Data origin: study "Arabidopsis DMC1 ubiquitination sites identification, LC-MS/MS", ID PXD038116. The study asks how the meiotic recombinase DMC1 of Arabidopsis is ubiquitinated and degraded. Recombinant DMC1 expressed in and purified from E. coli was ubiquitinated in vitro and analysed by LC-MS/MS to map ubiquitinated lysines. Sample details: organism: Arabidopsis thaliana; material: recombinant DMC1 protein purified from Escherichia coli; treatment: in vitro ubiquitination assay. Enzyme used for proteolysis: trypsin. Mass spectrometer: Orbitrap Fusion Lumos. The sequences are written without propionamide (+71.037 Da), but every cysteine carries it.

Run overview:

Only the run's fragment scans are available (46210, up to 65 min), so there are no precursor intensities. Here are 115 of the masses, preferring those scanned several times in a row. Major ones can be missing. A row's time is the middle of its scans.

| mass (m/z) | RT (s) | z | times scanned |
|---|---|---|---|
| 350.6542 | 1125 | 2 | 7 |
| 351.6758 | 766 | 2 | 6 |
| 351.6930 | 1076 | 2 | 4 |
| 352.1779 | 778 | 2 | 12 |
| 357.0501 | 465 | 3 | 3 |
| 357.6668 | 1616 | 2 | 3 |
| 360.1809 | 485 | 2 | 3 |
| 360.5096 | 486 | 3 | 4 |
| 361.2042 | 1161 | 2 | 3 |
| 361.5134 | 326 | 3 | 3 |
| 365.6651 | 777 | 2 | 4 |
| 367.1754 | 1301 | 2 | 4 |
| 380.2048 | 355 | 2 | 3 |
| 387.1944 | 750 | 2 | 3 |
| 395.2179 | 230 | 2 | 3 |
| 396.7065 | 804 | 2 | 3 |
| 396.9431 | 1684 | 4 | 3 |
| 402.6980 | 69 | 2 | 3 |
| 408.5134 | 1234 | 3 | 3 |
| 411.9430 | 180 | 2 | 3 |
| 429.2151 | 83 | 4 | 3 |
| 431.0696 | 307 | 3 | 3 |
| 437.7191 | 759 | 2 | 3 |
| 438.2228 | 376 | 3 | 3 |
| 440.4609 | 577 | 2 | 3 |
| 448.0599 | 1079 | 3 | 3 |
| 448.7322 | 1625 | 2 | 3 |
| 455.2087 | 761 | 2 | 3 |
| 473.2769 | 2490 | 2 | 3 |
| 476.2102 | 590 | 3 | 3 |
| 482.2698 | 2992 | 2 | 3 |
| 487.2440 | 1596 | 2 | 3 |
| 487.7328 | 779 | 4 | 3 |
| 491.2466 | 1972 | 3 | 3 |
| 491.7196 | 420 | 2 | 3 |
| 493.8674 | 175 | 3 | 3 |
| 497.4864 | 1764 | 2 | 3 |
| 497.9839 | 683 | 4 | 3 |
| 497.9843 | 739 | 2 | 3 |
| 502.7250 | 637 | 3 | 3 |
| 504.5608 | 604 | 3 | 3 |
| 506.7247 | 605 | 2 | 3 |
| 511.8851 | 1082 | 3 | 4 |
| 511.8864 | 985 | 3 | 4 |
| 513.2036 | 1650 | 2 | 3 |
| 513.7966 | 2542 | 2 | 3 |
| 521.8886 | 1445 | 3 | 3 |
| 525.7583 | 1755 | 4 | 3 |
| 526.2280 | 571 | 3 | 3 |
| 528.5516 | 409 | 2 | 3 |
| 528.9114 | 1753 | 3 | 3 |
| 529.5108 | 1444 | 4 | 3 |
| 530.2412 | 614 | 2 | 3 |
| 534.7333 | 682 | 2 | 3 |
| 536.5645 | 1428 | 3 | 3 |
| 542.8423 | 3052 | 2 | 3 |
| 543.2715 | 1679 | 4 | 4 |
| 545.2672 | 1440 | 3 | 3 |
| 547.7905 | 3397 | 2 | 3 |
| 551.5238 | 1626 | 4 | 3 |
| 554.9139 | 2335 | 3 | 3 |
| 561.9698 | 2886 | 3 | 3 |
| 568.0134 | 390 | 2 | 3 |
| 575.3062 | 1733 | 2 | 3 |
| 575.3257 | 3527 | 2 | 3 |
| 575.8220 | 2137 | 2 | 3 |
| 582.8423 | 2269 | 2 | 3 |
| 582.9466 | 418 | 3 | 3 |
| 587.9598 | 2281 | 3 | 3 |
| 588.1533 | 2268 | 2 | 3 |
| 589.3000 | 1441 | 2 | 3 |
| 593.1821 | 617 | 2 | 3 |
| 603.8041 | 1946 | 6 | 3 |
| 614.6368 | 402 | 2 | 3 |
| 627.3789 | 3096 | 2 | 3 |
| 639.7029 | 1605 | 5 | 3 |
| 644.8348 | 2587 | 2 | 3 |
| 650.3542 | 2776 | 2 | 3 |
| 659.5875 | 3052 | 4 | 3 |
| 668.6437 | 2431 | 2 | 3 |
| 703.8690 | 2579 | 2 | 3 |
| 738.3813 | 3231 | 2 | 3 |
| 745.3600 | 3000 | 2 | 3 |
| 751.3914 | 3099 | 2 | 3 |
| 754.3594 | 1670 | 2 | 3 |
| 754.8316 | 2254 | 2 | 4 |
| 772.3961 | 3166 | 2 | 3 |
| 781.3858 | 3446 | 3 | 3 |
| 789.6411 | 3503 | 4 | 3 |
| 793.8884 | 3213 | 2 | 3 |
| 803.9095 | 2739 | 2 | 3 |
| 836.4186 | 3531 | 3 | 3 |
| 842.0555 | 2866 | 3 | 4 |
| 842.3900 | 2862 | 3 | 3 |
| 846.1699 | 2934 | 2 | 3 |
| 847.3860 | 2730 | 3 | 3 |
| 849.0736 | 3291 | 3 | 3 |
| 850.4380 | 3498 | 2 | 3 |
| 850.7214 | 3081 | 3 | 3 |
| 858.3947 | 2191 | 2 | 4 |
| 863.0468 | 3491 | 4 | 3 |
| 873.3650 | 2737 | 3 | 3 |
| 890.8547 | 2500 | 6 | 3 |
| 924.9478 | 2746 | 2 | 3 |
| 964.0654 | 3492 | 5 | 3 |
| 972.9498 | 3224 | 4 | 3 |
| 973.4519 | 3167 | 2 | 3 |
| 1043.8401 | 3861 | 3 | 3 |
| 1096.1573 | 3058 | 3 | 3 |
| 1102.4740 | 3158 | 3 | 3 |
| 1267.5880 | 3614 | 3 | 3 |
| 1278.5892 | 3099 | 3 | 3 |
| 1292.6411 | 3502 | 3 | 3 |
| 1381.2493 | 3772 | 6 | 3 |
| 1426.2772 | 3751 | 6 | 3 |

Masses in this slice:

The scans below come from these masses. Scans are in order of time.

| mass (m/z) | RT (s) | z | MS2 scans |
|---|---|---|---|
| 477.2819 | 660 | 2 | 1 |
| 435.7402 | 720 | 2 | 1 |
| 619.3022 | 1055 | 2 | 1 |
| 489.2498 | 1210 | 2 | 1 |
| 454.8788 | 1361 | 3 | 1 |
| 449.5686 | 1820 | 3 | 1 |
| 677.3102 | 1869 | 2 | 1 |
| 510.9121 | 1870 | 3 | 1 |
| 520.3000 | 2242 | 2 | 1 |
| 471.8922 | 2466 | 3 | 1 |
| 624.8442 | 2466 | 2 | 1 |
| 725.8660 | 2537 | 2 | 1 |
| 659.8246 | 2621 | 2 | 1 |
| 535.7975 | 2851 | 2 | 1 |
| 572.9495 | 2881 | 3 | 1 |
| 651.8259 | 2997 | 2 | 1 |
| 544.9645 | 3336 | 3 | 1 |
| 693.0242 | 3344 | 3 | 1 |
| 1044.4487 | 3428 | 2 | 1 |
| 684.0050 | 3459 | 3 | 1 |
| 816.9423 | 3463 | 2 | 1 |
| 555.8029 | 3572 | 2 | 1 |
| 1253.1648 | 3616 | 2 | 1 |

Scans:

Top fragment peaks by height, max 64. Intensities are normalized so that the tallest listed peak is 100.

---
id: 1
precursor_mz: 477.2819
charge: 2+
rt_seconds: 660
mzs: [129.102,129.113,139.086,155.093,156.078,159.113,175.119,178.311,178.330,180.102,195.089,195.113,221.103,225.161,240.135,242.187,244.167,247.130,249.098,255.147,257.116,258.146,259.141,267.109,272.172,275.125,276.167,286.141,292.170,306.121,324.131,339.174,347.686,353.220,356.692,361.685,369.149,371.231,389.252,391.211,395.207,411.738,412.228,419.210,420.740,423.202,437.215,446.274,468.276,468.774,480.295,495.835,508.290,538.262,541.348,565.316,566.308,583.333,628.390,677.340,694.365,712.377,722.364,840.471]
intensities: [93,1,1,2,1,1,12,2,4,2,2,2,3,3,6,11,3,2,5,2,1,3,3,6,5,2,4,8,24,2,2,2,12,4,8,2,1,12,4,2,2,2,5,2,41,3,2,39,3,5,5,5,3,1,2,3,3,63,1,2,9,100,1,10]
ID: LKEHGLTR
Assignment confidence: 99%
Interpreted peaks: R immonium at 129.113 | y(1) at 175.119 | internal HG at 195.089 | b(2)-17 at 225.161 | internal KE-18 at 240.135 | b(2) at 242.187 | internal EH-18 at 249.098 | internal KE at 258.146 | y(2)-17 at 259.141 | internal EH at 267.109 | y(2) at 276.167 | y(5)^2+ at 292.170 | internal EHG-18 at 306.121 | internal EHG at 324.131 | y(6)-18^2+ at 347.686 | b(3)-18 at 353.220 | y(6)^2+ at 356.692 | b(3) at 371.231 | y(3) at 389.252 | internal KEH at 395.207 | y(7)-18^2+ at 411.738 | y(7)-17^2+ at 412.228 | y(7)^2+ at 420.740 | internal EHGL at 437.215 | y(4) at 446.274 | precursor-18^2+ at 468.276 | a(4) at 480.295 | b(4) at 508.290 | b(5) at 565.316 | y(5)-17 at 566.308 | y(5) at 583.333 | y(6)-18 at 694.365 | y(6) at 712.377 | y(7) at 840.471

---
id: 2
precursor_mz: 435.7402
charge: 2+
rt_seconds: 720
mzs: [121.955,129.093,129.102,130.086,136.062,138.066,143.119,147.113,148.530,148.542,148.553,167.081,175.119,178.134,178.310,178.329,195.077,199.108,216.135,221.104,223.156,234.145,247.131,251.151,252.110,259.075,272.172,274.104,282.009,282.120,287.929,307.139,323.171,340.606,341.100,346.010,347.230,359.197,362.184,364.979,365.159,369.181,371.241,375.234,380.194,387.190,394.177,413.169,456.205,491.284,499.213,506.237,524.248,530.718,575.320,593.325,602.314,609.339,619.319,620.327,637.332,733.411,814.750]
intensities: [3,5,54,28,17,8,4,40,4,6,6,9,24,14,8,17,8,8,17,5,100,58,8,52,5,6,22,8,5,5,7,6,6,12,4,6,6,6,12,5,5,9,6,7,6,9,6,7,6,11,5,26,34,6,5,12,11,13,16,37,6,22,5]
ID: HIEGSISK
Assignment confidence: 99%
Interpreted peaks: y(1)-18 at 129.102 | y(1)-17 at 130.086 | y(1) at 147.113 | y(2)-18 at 216.135 | a(2) at 223.156 | y(2) at 234.145 | b(2) at 251.151 | internal EGS at 274.104 | y(3) at 347.230 | b(3)-18 at 362.184 | b(3) at 380.194 | internal IEGS at 387.190 | y(5) at 491.284 | b(5)-18 at 506.237 | b(5) at 524.248 | y(6)-18 at 602.314 | a(6) at 609.339 | b(6)-18 at 619.319 | y(6) at 620.327 | b(6) at 637.332 | y(7) at 733.411

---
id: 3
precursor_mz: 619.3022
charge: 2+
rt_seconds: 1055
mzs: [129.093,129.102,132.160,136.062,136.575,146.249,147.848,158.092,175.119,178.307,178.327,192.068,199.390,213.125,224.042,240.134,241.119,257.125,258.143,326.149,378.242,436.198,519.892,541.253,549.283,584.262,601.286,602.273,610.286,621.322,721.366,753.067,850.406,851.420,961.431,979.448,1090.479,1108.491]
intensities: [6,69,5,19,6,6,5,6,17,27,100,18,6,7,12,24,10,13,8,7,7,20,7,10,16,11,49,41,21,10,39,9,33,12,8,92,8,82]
ID: KEEETALSCR with an M+1 precursor
Assignment confidence: 99%
Interpreted peaks: y(1)-17 at 158.092 | y(1) at 175.119 | b(2)-18 at 240.134 | b(2)-17 at 241.119 | b(2) at 258.143 | y(3) at 436.198 | y(4) at 549.283 | precursor-17^2+ at 610.286 | y(6) at 721.366 | y(7) at 850.406 | y(8)-18 at 961.431 | y(8) at 979.448 | y(9)-18 at 1090.479 | y(9) at 1108.491

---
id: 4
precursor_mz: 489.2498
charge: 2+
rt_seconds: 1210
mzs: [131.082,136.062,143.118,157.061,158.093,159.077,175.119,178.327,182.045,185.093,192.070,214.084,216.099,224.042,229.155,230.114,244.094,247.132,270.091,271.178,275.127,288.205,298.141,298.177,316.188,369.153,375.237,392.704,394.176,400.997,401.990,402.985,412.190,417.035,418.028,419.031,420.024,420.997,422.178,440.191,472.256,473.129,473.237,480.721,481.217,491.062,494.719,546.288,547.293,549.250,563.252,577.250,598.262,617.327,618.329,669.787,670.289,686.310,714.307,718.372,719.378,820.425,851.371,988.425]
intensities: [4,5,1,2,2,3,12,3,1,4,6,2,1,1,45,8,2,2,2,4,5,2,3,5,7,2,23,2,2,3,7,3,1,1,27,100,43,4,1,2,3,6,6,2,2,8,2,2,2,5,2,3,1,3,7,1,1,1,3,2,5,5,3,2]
ID: SATTAEELR
Assignment confidence: 90%
Interpreted peaks: a(2) at 131.082 | y(1)-17 at 158.093 | b(2) at 159.077 | y(1) at 175.119 | y(2)-17 at 271.178 | y(2) at 288.205 | y(4) at 546.288 | y(5) at 617.327 | y(6) at 718.372

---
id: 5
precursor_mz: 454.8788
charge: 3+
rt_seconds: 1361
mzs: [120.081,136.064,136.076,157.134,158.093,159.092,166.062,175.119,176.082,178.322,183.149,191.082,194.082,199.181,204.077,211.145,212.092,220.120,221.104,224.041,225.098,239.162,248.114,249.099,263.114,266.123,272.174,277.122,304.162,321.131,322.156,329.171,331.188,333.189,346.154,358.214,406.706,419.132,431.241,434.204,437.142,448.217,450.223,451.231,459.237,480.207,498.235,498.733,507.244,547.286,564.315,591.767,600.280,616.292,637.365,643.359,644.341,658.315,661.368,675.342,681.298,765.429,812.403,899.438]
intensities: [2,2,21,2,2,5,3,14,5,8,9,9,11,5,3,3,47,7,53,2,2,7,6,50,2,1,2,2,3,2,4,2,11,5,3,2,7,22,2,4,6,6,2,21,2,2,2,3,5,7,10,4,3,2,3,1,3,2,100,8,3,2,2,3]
ID: YWNSHQVDSAR
Assignment confidence: 99%
Interpreted peaks: Y immonium at 136.076 | y(1)-17 at 158.093 | W immonium at 159.092 | y(1) at 175.119 | a(2) at 322.156 | y(6)-18^2+ at 329.171 | y(3) at 333.189 | y(7)^2+ at 406.706 | y(4) at 448.217 | y(8)^2+ at 450.223 | y(9)-18^2+ at 498.235 | y(9)-17^2+ at 498.733 | y(9)^2+ at 507.244 | y(5) at 547.286 | y(10)-17^2+ at 591.767 | y(10)^2+ at 600.280 | y(6)-17 at 658.315 | y(6) at 675.342 | y(7) at 812.403 | y(8) at 899.438

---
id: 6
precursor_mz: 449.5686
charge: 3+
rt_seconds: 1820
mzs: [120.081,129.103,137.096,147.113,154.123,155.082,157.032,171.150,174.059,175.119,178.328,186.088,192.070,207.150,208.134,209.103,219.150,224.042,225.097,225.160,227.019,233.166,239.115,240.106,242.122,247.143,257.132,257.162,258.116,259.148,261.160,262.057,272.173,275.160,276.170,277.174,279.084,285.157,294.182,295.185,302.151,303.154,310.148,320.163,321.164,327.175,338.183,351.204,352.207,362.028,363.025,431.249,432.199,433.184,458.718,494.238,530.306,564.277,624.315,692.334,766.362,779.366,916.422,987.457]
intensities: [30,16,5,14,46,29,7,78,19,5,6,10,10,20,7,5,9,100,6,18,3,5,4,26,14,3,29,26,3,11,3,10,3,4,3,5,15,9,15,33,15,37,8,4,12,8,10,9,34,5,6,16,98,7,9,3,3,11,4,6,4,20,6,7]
ID: VFLAHSQPEYR
Assignment confidence: 90%
Interpreted peaks: F immonium at 120.081 | y(1) at 175.119 | a(2) at 219.150 | b(2) at 247.143 | y(2) at 338.183 | y(7)^2+ at 458.718 | y(8)^2+ at 494.238 | y(4) at 564.277 | y(10)^2+ at 624.315 | y(5) at 692.334 | y(6) at 779.366 | y(7) at 916.422 | y(8) at 987.457

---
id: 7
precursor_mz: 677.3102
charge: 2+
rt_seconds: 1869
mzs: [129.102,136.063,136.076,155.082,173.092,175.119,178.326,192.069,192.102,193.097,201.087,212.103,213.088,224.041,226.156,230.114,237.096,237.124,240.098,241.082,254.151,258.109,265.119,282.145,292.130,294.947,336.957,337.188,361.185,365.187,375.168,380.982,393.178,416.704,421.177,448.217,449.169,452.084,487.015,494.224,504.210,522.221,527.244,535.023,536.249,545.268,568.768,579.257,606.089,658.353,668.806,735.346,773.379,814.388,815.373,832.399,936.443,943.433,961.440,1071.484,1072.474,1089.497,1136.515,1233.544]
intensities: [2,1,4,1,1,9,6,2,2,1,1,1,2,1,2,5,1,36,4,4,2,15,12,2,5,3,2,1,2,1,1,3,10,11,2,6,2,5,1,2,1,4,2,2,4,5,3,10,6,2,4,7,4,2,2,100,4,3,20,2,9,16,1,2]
ID: TYQEPGVMSADR
Assignment confidence: 99%
Interpreted peaks: Y immonium at 136.076 | internal PG at 155.082 | y(1) at 175.119 | internal QE-28 at 230.114 | a(2) at 237.124 | internal QE-18 at 240.098 | internal PGV at 254.151 | internal QE at 258.109 | b(2) at 265.119 | internal YQ at 292.130 | y(3) at 361.185 | a(3) at 365.187 | b(3)-18 at 375.168 | b(3) at 393.178 | y(8)^2+ at 416.704 | y(4) at 448.217 | a(4) at 494.224 | b(4)-18 at 504.210 | b(4) at 522.221 | y(10)-18^2+ at 536.249 | y(5) at 579.257 | y(7) at 735.346 | y(8)-18 at 814.388 | y(8)-17 at 815.373 | y(8) at 832.399 | y(9)-18 at 943.433 | y(9) at 961.440 | y(10)-18 at 1071.484 | y(10)-17 at 1072.474 | y(10) at 1089.497

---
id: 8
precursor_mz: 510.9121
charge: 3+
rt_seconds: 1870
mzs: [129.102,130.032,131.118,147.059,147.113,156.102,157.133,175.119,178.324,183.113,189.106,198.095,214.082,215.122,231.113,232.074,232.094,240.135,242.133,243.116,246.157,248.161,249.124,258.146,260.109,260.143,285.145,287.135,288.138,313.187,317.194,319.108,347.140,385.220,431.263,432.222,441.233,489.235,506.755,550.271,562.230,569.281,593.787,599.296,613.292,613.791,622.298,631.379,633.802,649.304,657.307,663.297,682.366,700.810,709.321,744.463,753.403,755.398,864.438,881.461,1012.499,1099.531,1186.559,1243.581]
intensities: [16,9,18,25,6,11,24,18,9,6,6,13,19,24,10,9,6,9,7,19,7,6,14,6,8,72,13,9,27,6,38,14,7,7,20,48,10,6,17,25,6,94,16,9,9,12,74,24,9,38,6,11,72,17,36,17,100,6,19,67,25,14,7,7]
ID: LCGSSMQALHDAAR
Assignment confidence: 99%
Interpreted peaks: y(1) at 175.119 | internal GSS-18 at 214.082 | internal CG at 232.074 | internal GSS at 232.094 | y(2) at 246.157 | internal MQ at 260.109 | a(2) at 260.143 | y(5)^2+ at 285.145 | b(2) at 288.138 | internal QAL at 313.187 | y(3) at 317.194 | internal CGS at 319.108 | internal SMQ at 347.140 | y(4) at 432.222 | y(8)^2+ at 441.233 | y(9)^2+ at 506.755 | y(10)^2+ at 550.271 | y(5) at 569.281 | y(11)^2+ at 593.787 | y(12)-18^2+ at 613.292 | y(12)-18^2+ isotope at 613.791 | y(12)^2+ at 622.298 | y(6) at 682.366 | y(13)-17^2+ at 700.810 | y(13)^2+ at 709.321 | y(7) at 753.403 | y(8)-17 at 864.438 | y(8) at 881.461 | y(9) at 1012.499 | y(10) at 1099.531 | y(11) at 1186.559 | y(12) at 1243.581

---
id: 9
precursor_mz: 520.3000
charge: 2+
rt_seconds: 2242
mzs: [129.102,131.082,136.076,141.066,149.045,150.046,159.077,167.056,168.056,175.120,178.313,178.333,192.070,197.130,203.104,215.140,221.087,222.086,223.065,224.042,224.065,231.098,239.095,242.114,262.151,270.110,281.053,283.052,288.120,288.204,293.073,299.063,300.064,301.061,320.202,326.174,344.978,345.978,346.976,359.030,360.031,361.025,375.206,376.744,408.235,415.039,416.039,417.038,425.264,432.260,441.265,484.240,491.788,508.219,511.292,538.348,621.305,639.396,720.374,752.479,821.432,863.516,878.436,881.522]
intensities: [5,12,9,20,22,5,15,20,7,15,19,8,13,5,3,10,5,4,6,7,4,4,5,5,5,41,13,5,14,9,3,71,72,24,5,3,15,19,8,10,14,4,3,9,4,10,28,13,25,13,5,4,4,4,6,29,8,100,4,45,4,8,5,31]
ID: GTEITLHLR
Assignment confidence: 99%
Interpreted peaks: a(2) at 131.082 | b(2)-18 at 141.066 | b(2) at 159.077 | y(1) at 175.120 | internal IT-18 at 197.130 | internal TE-28 at 203.104 | internal IT at 215.140 | internal TE at 231.098 | b(3)-18 at 270.110 | b(3) at 288.120 | y(2) at 288.204 | y(5)^2+ at 320.202 | y(6)^2+ at 376.744 | y(3)-17 at 408.235 | y(3) at 425.264 | y(7)-18^2+ at 432.260 | y(7)^2+ at 441.265 | b(5)-18 at 484.240 | y(8)^2+ at 491.788 | precursor-18^2+ at 511.292 | y(4) at 538.348 | y(5) at 639.396 | y(6) at 752.479 | y(7)-18 at 863.516 | y(7) at 881.522

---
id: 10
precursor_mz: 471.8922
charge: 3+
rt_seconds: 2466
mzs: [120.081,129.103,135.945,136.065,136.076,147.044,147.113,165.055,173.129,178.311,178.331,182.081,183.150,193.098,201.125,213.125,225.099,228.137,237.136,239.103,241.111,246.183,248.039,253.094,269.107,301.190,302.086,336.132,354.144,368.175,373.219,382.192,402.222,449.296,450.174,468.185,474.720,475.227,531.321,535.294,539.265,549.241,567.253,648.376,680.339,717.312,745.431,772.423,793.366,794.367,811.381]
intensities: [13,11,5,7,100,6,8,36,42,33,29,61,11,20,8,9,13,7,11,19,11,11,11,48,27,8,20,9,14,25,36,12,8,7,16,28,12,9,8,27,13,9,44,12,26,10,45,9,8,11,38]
ID: DHTNVLMHVQGY
Assignment confidence: 99%
Interpreted peaks: Y immonium at 136.076 | y(1) at 182.081 | a(2) at 225.099 | internal VQ at 228.137 | internal HV at 237.136 | y(2) at 239.103 | internal MH-28 at 241.111 | b(2) at 253.094 | internal MH at 269.107 | b(3)-18 at 336.132 | b(3) at 354.144 | internal MHV at 368.175 | internal LMH at 382.192 | b(4)-18 at 450.174 | b(4) at 468.185 | b(8)^2+ at 474.720 | b(5)-18 at 549.241 | b(5) at 567.253 | b(6) at 680.339 | b(7)-18 at 793.366 | b(7) at 811.381

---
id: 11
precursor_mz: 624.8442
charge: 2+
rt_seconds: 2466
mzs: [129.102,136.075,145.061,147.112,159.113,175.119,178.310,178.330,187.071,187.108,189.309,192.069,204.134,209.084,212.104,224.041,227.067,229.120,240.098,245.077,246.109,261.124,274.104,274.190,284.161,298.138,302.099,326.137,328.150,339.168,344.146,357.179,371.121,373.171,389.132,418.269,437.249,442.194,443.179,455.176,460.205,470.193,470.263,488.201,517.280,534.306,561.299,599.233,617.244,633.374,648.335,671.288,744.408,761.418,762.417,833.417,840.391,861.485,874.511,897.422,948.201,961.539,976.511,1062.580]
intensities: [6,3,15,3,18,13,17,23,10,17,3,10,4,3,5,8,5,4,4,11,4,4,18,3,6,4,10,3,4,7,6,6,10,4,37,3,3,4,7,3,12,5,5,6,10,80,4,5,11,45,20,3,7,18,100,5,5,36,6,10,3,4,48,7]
ID: SVTSLISASAQGK
Assignment confidence: 90%
Interpreted peaks: y(1)-18 at 129.102 | y(1) at 147.112 | a(2) at 159.113 | b(2) at 187.108 | y(2) at 204.134 | b(4)-18 at 357.179 | b(5)-18 at 470.263 | y(6) at 561.299 | y(7) at 648.335 | y(8) at 761.418 | y(9) at 874.511 | y(10) at 961.539 | y(11) at 1062.580

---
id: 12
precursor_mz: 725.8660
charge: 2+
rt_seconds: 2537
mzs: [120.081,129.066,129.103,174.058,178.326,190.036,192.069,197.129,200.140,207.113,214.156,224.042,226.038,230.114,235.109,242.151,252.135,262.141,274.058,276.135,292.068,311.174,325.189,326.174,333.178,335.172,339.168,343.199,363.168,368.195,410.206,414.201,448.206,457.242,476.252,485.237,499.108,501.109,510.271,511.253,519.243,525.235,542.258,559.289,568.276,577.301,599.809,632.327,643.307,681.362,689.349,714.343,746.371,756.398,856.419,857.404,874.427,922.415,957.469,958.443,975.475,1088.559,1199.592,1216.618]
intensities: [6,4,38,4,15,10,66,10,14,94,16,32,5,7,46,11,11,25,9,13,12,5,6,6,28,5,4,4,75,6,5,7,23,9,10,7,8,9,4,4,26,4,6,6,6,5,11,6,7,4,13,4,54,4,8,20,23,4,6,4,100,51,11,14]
ID: SFQITQGGIADAKD
Assignment confidence: 99%
Interpreted peaks: F immonium at 120.081 | internal AK at 200.140 | a(2) at 207.113 | internal QI-28 at 214.156 | internal TQ at 230.114 | b(2) at 235.109 | internal QI at 242.151 | y(2) at 262.141 | internal FQ at 276.135 | internal QIT-18 at 325.189 | y(3) at 333.178 | a(3) at 335.172 | internal QIT at 343.199 | b(3) at 363.168 | y(4) at 448.206 | b(4) at 476.252 | y(5) at 519.243 | b(5)-18 at 559.289 | b(5) at 577.301 | y(12)-18^2+ at 599.809 | y(6) at 632.327 | y(7) at 689.349 | y(8) at 746.371 | y(9)-18 at 856.419 | y(9)-17 at 857.404 | y(9) at 874.427 | y(10)-18 at 957.469 | y(10)-17 at 958.443 | y(10) at 975.475 | y(11) at 1088.559 | y(12)-17 at 1199.592 | y(12) at 1216.618

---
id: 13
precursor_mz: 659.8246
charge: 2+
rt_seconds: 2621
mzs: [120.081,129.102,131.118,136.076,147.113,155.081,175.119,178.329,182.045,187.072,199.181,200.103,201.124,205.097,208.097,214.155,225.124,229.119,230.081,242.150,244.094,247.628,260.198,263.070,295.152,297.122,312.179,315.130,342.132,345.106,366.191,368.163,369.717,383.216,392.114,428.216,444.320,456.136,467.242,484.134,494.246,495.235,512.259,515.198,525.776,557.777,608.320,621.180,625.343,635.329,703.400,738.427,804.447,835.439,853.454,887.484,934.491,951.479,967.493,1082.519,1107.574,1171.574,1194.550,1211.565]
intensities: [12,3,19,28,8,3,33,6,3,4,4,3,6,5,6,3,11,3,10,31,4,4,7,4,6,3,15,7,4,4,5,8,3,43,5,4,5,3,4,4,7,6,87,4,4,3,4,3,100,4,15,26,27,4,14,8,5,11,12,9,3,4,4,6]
ID: FGYM(+15.99)TGSDALIK
Assignment confidence: 99%
Interpreted peaks: F immonium at 120.081 | y(1)-18 at 129.102 | Y immonium at 136.076 | y(1) at 147.113 | b(2) at 205.097 | y(2) at 260.198 | b(3) at 368.163 | y(4) at 444.320 | y(9)-18^2+ at 467.242 | b(4) at 515.198 | y(10)-64^2+ at 525.776 | y(10)^2+ at 557.777 | y(7) at 703.400 | y(8) at 804.447 | y(9)-64 at 887.484 | y(9) at 951.479 | y(11)-64 at 1107.574 | y(11) at 1171.574

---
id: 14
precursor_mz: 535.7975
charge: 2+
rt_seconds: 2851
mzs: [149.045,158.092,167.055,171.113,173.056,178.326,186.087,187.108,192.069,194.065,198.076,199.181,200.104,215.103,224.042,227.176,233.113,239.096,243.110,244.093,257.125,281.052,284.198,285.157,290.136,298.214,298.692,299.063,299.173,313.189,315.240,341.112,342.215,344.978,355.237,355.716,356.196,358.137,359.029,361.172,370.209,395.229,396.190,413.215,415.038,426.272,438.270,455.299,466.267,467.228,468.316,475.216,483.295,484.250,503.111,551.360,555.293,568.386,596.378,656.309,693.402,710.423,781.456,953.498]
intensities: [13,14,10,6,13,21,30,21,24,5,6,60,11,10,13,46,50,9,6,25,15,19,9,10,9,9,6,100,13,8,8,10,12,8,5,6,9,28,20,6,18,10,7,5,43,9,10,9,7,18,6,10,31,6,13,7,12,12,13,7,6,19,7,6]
ID: IQLLQNLDN
Assignment confidence: 60%
Other contenders: something else (40%)
Interpreted peaks: b(3) at 355.237 | y(3) at 361.172 | b(4) at 468.316 | y(4) at 475.216 | a(5) at 568.386 | b(5) at 596.378 | b(6)-17 at 693.402 | b(6) at 710.423

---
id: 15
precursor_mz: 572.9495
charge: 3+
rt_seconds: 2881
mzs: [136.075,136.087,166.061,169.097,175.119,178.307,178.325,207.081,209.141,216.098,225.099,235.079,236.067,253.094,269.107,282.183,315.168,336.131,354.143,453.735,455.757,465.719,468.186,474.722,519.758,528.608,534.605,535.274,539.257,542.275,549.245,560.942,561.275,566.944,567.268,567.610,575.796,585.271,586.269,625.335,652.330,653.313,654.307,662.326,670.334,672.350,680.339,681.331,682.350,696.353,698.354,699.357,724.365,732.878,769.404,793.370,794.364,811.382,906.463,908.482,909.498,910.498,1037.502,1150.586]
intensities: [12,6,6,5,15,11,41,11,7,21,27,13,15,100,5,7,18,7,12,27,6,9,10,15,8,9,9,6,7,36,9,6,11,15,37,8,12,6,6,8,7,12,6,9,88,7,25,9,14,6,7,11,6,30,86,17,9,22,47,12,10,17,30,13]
Compared with scan 10, the neutral mass is about 303.17 Da heavier. The peaks in common include scan 10's b(2), b(3), b(4), b(6), b(7) and b(8)^2+. Moved by the same mass: scan 10's y(2) to 542.275 (y(4) here).
ID: DHTNVLMHVQGYFR
Assignment confidence: 99%
Interpreted peaks: Y immonium at 136.075 | y(1) at 175.119 | internal TN at 216.098 | a(2) at 225.099 | b(2) at 253.094 | internal MH at 269.107 | internal TNV at 315.168 | b(3)-18 at 336.131 | b(3) at 354.143 | y(7)^2+ at 453.735 | b(8)-18^2+ at 465.719 | b(4) at 468.186 | b(8)^2+ at 474.722 | y(13)^3+ at 534.605 | y(4) at 542.275 | b(5)-18 at 549.245 | precursor-18^3+ at 566.944 | y(9)^2+ at 575.796 | y(10)^2+ at 625.335 | y(5)-17 at 653.313 | b(6)-18 at 662.326 | y(5) at 670.334 | b(6) at 680.339 | y(11)^2+ at 682.350 | y(12)-17^2+ at 724.365 | y(12)^2+ at 732.878 | y(6) at 769.404 | b(7)-18 at 793.370 | b(7) at 811.382 | y(7) at 906.463 | y(8) at 1037.502 | y(9) at 1150.586

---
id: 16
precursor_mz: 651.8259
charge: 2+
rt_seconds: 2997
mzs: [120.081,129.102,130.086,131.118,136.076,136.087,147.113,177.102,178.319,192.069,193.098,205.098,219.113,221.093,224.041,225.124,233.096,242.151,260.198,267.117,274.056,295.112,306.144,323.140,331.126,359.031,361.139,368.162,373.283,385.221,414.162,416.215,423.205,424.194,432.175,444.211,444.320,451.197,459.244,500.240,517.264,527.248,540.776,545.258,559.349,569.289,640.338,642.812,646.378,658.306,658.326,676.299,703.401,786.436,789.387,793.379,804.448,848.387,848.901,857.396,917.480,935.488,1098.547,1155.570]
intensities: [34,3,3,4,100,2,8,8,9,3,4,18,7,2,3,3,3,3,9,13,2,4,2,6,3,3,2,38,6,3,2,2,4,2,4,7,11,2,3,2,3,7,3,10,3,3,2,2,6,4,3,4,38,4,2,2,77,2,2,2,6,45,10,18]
Compared with scan 13, this peptide measures about 16.00 Da lighter. Shared peaks include scan 13's b(2), b(3), y(1), y(2), y(4), y(7) and y(8). Shifted by that mass: scan 13's y(9) to 935.488, y(11) to 1155.570.
ID: FGYMTGSDALIK
Assignment confidence: 99%
Interpreted peaks: F immonium at 120.081 | y(1)-18 at 129.102 | y(1)-17 at 130.086 | Y immonium at 136.076 | y(1) at 147.113 | a(2) at 177.102 | internal GY-28 at 193.098 | b(2) at 205.098 | internal GY at 221.093 | internal MT at 233.096 | y(2) at 260.198 | internal YM-28 at 267.117 | internal YM at 295.112 | internal GSDA at 331.126 | internal TGSD at 361.139 | b(3) at 368.162 | y(3) at 373.283 | y(4) at 444.320 | y(9)-18^2+ at 459.244 | y(10)-18^2+ at 540.776 | y(5) at 559.349 | y(11)-18^2+ at 569.289 | y(6) at 646.378 | y(7) at 703.401 | y(8)-18 at 786.436 | y(8) at 804.448 | y(9)-18 at 917.480 | y(9) at 935.488 | y(10) at 1098.547 | y(11) at 1155.570

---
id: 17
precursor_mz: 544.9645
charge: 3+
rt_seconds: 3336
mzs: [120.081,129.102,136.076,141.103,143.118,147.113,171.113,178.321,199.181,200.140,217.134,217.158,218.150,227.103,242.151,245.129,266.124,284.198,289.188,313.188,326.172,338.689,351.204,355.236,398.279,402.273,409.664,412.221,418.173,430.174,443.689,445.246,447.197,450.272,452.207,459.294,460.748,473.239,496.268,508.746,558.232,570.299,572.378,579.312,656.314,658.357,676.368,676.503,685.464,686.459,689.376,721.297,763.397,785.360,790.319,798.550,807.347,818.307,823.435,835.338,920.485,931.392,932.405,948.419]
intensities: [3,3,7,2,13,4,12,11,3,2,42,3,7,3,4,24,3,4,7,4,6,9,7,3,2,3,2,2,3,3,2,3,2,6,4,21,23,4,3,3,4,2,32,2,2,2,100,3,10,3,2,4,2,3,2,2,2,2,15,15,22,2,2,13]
ID: YEHQYNLLLGLAAK
Assignment confidence: 99%
Interpreted peaks: y(1)-18 at 129.102 | Y immonium at 136.076 | y(1) at 147.113 | y(2)-18 at 200.140 | y(2) at 218.150 | internal GLA at 242.151 | internal LLG at 284.198 | y(3) at 289.188 | internal GLAA at 313.188 | internal LGLA at 355.236 | y(4) at 402.273 | b(6)-17^2+ at 409.664 | b(6)^2+ at 418.173 | b(3) at 430.174 | y(5) at 459.294 | b(4) at 558.232 | y(6) at 572.378 | y(7) at 685.464 | b(5) at 721.297 | y(8) at 798.550 | a(6) at 807.347 | b(6)-17 at 818.307 | b(6) at 835.338 | b(7)-17 at 931.392 | b(7) at 948.419

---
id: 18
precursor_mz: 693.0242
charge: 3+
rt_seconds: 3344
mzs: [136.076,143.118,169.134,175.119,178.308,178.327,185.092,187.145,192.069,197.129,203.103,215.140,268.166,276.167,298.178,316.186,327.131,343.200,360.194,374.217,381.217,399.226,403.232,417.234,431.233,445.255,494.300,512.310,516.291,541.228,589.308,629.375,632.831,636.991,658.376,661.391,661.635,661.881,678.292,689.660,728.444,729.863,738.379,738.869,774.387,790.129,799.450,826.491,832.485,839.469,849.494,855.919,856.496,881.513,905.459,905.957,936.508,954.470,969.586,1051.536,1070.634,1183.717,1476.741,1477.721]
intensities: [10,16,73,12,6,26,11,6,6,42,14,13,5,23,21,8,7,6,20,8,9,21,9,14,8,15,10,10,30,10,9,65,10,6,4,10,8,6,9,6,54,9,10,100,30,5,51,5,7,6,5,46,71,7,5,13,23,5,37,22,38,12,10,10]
ID: GIPVYAPDDVNHPLWVER
Assignment confidence: 99%
Interpreted peaks: Y immonium at 136.076 | a(2) at 143.118 | y(1) at 175.119 | b(3) at 268.166 | internal PVY at 360.194 | y(3) at 403.232 | internal PVYA at 431.233 | internal PDDVN at 541.228 | y(4) at 589.308 | y(10)^2+ at 632.831 | internal PDDVNH at 678.292 | y(12)-18^2+ at 729.863 | y(12)^2+ at 738.869 | y(13)^2+ at 774.387 | y(6) at 799.450 | y(14)^2+ at 855.919 | y(15)^2+ at 905.459 | y(7) at 936.508 | y(12) at 1476.741
Probably co-isolated: TTLTLQVIAAAQR/2 at m/z 693.41, with b(2) at 203.103 | b(3) at 316.186 | y(3) at 374.217 | b(4) at 417.234 | y(4) at 445.255 | y(5) at 516.291 | y(6) at 629.375 | b(6) at 658.376 | y(7) at 728.444 | y(9) at 969.586 | y(10) at 1070.634 | y(11) at 1183.717

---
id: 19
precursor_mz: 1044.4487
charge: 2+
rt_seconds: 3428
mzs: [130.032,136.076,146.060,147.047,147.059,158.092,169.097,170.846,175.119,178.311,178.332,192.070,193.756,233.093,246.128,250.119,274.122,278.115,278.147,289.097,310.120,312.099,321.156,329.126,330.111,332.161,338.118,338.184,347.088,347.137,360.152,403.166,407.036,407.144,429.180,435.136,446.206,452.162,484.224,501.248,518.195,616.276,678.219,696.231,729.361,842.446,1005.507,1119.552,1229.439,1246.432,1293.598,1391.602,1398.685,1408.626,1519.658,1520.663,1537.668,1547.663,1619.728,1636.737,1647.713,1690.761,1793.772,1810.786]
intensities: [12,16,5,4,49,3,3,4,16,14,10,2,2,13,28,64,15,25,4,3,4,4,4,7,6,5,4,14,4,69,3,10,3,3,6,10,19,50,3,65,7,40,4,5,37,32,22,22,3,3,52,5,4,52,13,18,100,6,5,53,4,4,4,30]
ID: NYCVEDCNYLLDYYR
Assignment confidence: 99%
Interpreted peaks: Y immonium at 136.076 | y(1)-17 at 158.092 | y(1) at 175.119 | internal CV-28 at 246.128 | a(2) at 250.119 | internal CV at 274.122 | b(2) at 278.115 | internal CN at 289.097 | y(2)-17 at 321.156 | internal YC at 338.118 | y(2) at 338.184 | internal CVE at 403.166 | b(3)-17 at 435.136 | b(3) at 452.162 | y(3)-17 at 484.224 | y(3) at 501.248 | internal CVED at 518.195 | y(4) at 616.276 | y(5) at 729.361 | y(6) at 842.446 | y(7) at 1005.507 | y(8) at 1119.552 | b(9)-17 at 1229.439 | y(9) at 1293.598 | y(10)-17 at 1391.602 | y(10) at 1408.626 | y(11)-18 at 1519.658 | y(11)-18 isotope at 1520.663 | y(11) at 1537.668 | y(12) at 1636.737 | y(13)-17 at 1793.772 | y(13) at 1810.786

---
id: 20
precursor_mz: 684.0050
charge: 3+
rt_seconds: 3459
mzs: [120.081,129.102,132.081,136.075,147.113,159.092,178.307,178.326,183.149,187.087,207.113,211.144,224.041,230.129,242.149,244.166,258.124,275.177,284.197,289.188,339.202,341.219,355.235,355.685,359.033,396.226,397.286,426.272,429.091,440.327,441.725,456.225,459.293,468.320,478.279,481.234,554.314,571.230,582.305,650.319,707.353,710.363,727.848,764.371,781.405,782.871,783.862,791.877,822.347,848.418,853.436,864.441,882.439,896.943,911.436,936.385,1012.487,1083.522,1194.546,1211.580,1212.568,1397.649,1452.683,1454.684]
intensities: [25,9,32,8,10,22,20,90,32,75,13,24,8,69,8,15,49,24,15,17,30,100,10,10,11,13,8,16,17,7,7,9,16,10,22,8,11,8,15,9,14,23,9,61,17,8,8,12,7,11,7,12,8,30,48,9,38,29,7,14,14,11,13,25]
ID: AWPLQGWQATFGGGDHPPK
Assignment confidence: 99%
Interpreted peaks: F immonium at 120.081 | y(1)-18 at 129.102 | y(1) at 147.113 | W immonium at 159.092 | internal PL-28 at 183.149 | internal PL at 211.144 | a(2) at 230.129 | internal LQ at 242.149 | y(2) at 244.166 | b(2) at 258.124 | internal PLQ at 339.202 | y(3) at 341.219 | internal PLQG at 396.226 | y(9)^2+ at 456.225 | y(4) at 478.279 | internal PLQGW at 582.305 | y(6) at 650.319 | y(7) at 707.353 | internal PLQGWQ at 710.363 | y(14)^2+ at 727.848 | y(8) at 764.371 | y(15)-18^2+ at 782.871 | y(15)^2+ at 791.877 | y(16)^2+ at 848.418 | y(17)^2+ at 896.943 | y(9) at 911.436 | y(10) at 1012.487 | y(11) at 1083.522 | y(12)-17 at 1194.546 | y(12) at 1211.580 | y(13) at 1397.649 | y(14) at 1454.684

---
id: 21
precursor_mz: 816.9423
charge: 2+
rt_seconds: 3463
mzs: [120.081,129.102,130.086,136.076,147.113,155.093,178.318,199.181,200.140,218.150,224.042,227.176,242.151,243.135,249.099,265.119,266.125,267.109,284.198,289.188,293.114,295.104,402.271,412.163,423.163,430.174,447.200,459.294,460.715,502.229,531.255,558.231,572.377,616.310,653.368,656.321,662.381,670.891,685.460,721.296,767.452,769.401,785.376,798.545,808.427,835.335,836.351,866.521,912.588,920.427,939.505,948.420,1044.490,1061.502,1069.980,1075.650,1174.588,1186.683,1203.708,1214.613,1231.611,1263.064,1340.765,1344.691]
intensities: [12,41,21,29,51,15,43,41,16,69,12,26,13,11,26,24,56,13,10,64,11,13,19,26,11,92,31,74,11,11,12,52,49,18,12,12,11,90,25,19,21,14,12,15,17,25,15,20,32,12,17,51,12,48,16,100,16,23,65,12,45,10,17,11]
Same neutral mass as scan 17, at another charge, but 2 min later. The peaks in common include that scan's y(1), y(2), y(3), y(4), y(5), y(6), y(7) and y(8).
ID: YEHQYNLLLGLAAK
Assignment confidence: 99%
Interpreted peaks: y(1)-18 at 129.102 | y(1)-17 at 130.086 | Y immonium at 136.076 | y(1) at 147.113 | internal LL-28 at 199.181 | y(2)-18 at 200.140 | y(2) at 218.150 | internal LL at 227.176 | internal GLA at 242.151 | internal EH-18 at 249.099 | a(2) at 265.119 | internal HQ at 266.125 | internal EH at 267.109 | internal LLG at 284.198 | y(3) at 289.188 | b(2) at 293.114 | y(4) at 402.271 | b(3)-18 at 412.163 | b(3) at 430.174 | y(5) at 459.294 | b(8)^2+ at 531.255 | b(4) at 558.231 | y(6) at 572.377 | b(10)^2+ at 616.310 | y(12)-17^2+ at 662.381 | y(12)^2+ at 670.891 | y(7) at 685.460 | b(5) at 721.296 | y(8) at 798.545 | precursor-17^2+ at 808.427 | b(6) at 835.335 | y(9) at 912.588 | a(7) at 920.427 | b(7) at 948.420 | b(8) at 1061.502 | y(10) at 1075.650 | b(9) at 1174.588 | y(11)-17 at 1186.683 | y(11) at 1203.708 | b(10) at 1231.611 | y(12) at 1340.765 | b(11) at 1344.691

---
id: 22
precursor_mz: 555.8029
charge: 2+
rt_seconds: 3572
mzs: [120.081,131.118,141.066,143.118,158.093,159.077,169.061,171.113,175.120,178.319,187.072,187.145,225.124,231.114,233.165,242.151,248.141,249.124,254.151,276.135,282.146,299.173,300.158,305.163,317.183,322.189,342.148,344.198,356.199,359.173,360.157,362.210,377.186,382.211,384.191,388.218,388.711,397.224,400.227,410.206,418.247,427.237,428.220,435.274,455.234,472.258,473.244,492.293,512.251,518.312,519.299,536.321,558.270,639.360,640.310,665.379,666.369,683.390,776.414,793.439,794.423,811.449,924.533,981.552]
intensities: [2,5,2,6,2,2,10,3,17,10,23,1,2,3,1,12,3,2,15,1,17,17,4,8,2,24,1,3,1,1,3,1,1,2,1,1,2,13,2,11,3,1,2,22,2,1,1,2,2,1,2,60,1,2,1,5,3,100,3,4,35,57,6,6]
ID: EGLQFTLFR
Assignment confidence: 99%
Interpreted peaks: F immonium at 120.081 | internal GL-28 at 143.118 | y(1)-17 at 158.093 | a(2) at 159.077 | b(2)-18 at 169.061 | internal GL at 171.113 | y(1) at 175.120 | b(2) at 187.072 | internal FT-18 at 231.114 | internal LQ at 242.151 | internal QF-28 at 248.141 | internal FT at 249.124 | internal QF at 276.135 | b(3)-18 at 282.146 | internal GLQ at 299.173 | b(3) at 300.158 | y(2)-17 at 305.163 | y(2) at 322.189 | internal FTL-18 at 344.198 | internal QFT-18 at 359.173 | internal FTL at 362.210 | internal QFT at 377.186 | y(6)-18^2+ at 397.224 | b(4)-18 at 410.206 | y(3)-17 at 418.247 | b(4) at 428.220 | y(3) at 435.274 | y(4)-18 at 518.312 | y(4)-17 at 519.299 | y(4) at 536.321 | y(5)-18 at 665.379 | y(5)-17 at 666.369 | y(5) at 683.390 | y(6)-18 at 793.439 | y(6)-17 at 794.423 | y(6) at 811.449 | y(7) at 924.533 | y(8) at 981.552

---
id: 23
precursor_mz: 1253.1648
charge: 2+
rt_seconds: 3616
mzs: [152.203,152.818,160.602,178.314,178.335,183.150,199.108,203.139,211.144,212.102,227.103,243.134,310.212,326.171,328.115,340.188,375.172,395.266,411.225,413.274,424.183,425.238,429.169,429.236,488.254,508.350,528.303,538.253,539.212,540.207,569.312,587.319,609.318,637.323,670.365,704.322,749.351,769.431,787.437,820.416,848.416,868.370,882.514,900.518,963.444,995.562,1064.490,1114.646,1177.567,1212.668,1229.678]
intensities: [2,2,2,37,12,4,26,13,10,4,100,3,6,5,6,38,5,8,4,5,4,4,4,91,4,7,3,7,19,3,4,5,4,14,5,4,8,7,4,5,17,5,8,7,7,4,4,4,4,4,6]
ID: VLLSICSLLTDPNPDDPLVPEIA
Assignment confidence: 90%
Interpreted peaks: y(2) at 203.139 | internal PLV at 310.212 | internal DPL at 326.171 | internal PDD at 328.115 | internal PEI at 340.188 | internal SIC at 375.172 | b(4)-18 at 395.266 | y(4)-18 at 411.225 | b(4) at 413.274 | internal DPNP at 424.183 | internal DPLV at 425.238 | y(4) at 429.236 | internal LSIC at 488.254 | b(5)-18 at 508.350 | y(5) at 528.303 | internal PDDPL at 538.253 | internal PNPDD at 539.212 | b(7)-18 at 769.431 | b(7) at 787.437 | b(8)-18 at 882.514 | b(8) at 900.518 | b(10) at 1114.646 | b(11) at 1229.678

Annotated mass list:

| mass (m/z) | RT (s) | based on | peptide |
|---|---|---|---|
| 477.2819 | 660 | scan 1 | LKEHGLTR |
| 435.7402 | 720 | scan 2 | HIEGSISK |
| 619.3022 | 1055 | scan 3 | KEEETALSCR with an M+1 precursor |
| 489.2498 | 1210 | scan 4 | SATTAEELR |
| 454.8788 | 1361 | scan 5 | YWNSHQVDSAR |
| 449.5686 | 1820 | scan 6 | VFLAHSQPEYR |
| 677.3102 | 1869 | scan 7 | TYQEPGVMSADR |
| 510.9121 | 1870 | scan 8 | LCGSSMQALHDAAR |
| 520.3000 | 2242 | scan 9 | GTEITLHLR |
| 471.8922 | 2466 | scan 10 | DHTNVLMHVQGY |
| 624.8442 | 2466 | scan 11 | SVTSLISASAQGK |
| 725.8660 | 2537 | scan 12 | SFQITQGGIADAKD |
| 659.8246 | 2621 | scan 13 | FGYM(+15.99)TGSDALIK |
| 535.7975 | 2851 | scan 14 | IQLLQNLDN (uncertain) |
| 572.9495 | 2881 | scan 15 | DHTNVLMHVQGYFR |
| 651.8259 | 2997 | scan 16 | FGYMTGSDALIK |
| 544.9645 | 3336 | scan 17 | YEHQYNLLLGLAAK |
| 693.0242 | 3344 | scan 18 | GIPVYAPDDVNHPLWVER |
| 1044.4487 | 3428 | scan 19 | NYCVEDCNYLLDYYR |
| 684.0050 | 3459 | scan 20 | AWPLQGWQATFGGGDHPPK |
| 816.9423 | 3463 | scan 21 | YEHQYNLLLGLAAK |
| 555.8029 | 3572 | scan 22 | EGLQFTLFR |
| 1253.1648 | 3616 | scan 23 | VLLSICSLLTDPNPDDPLVPEIA |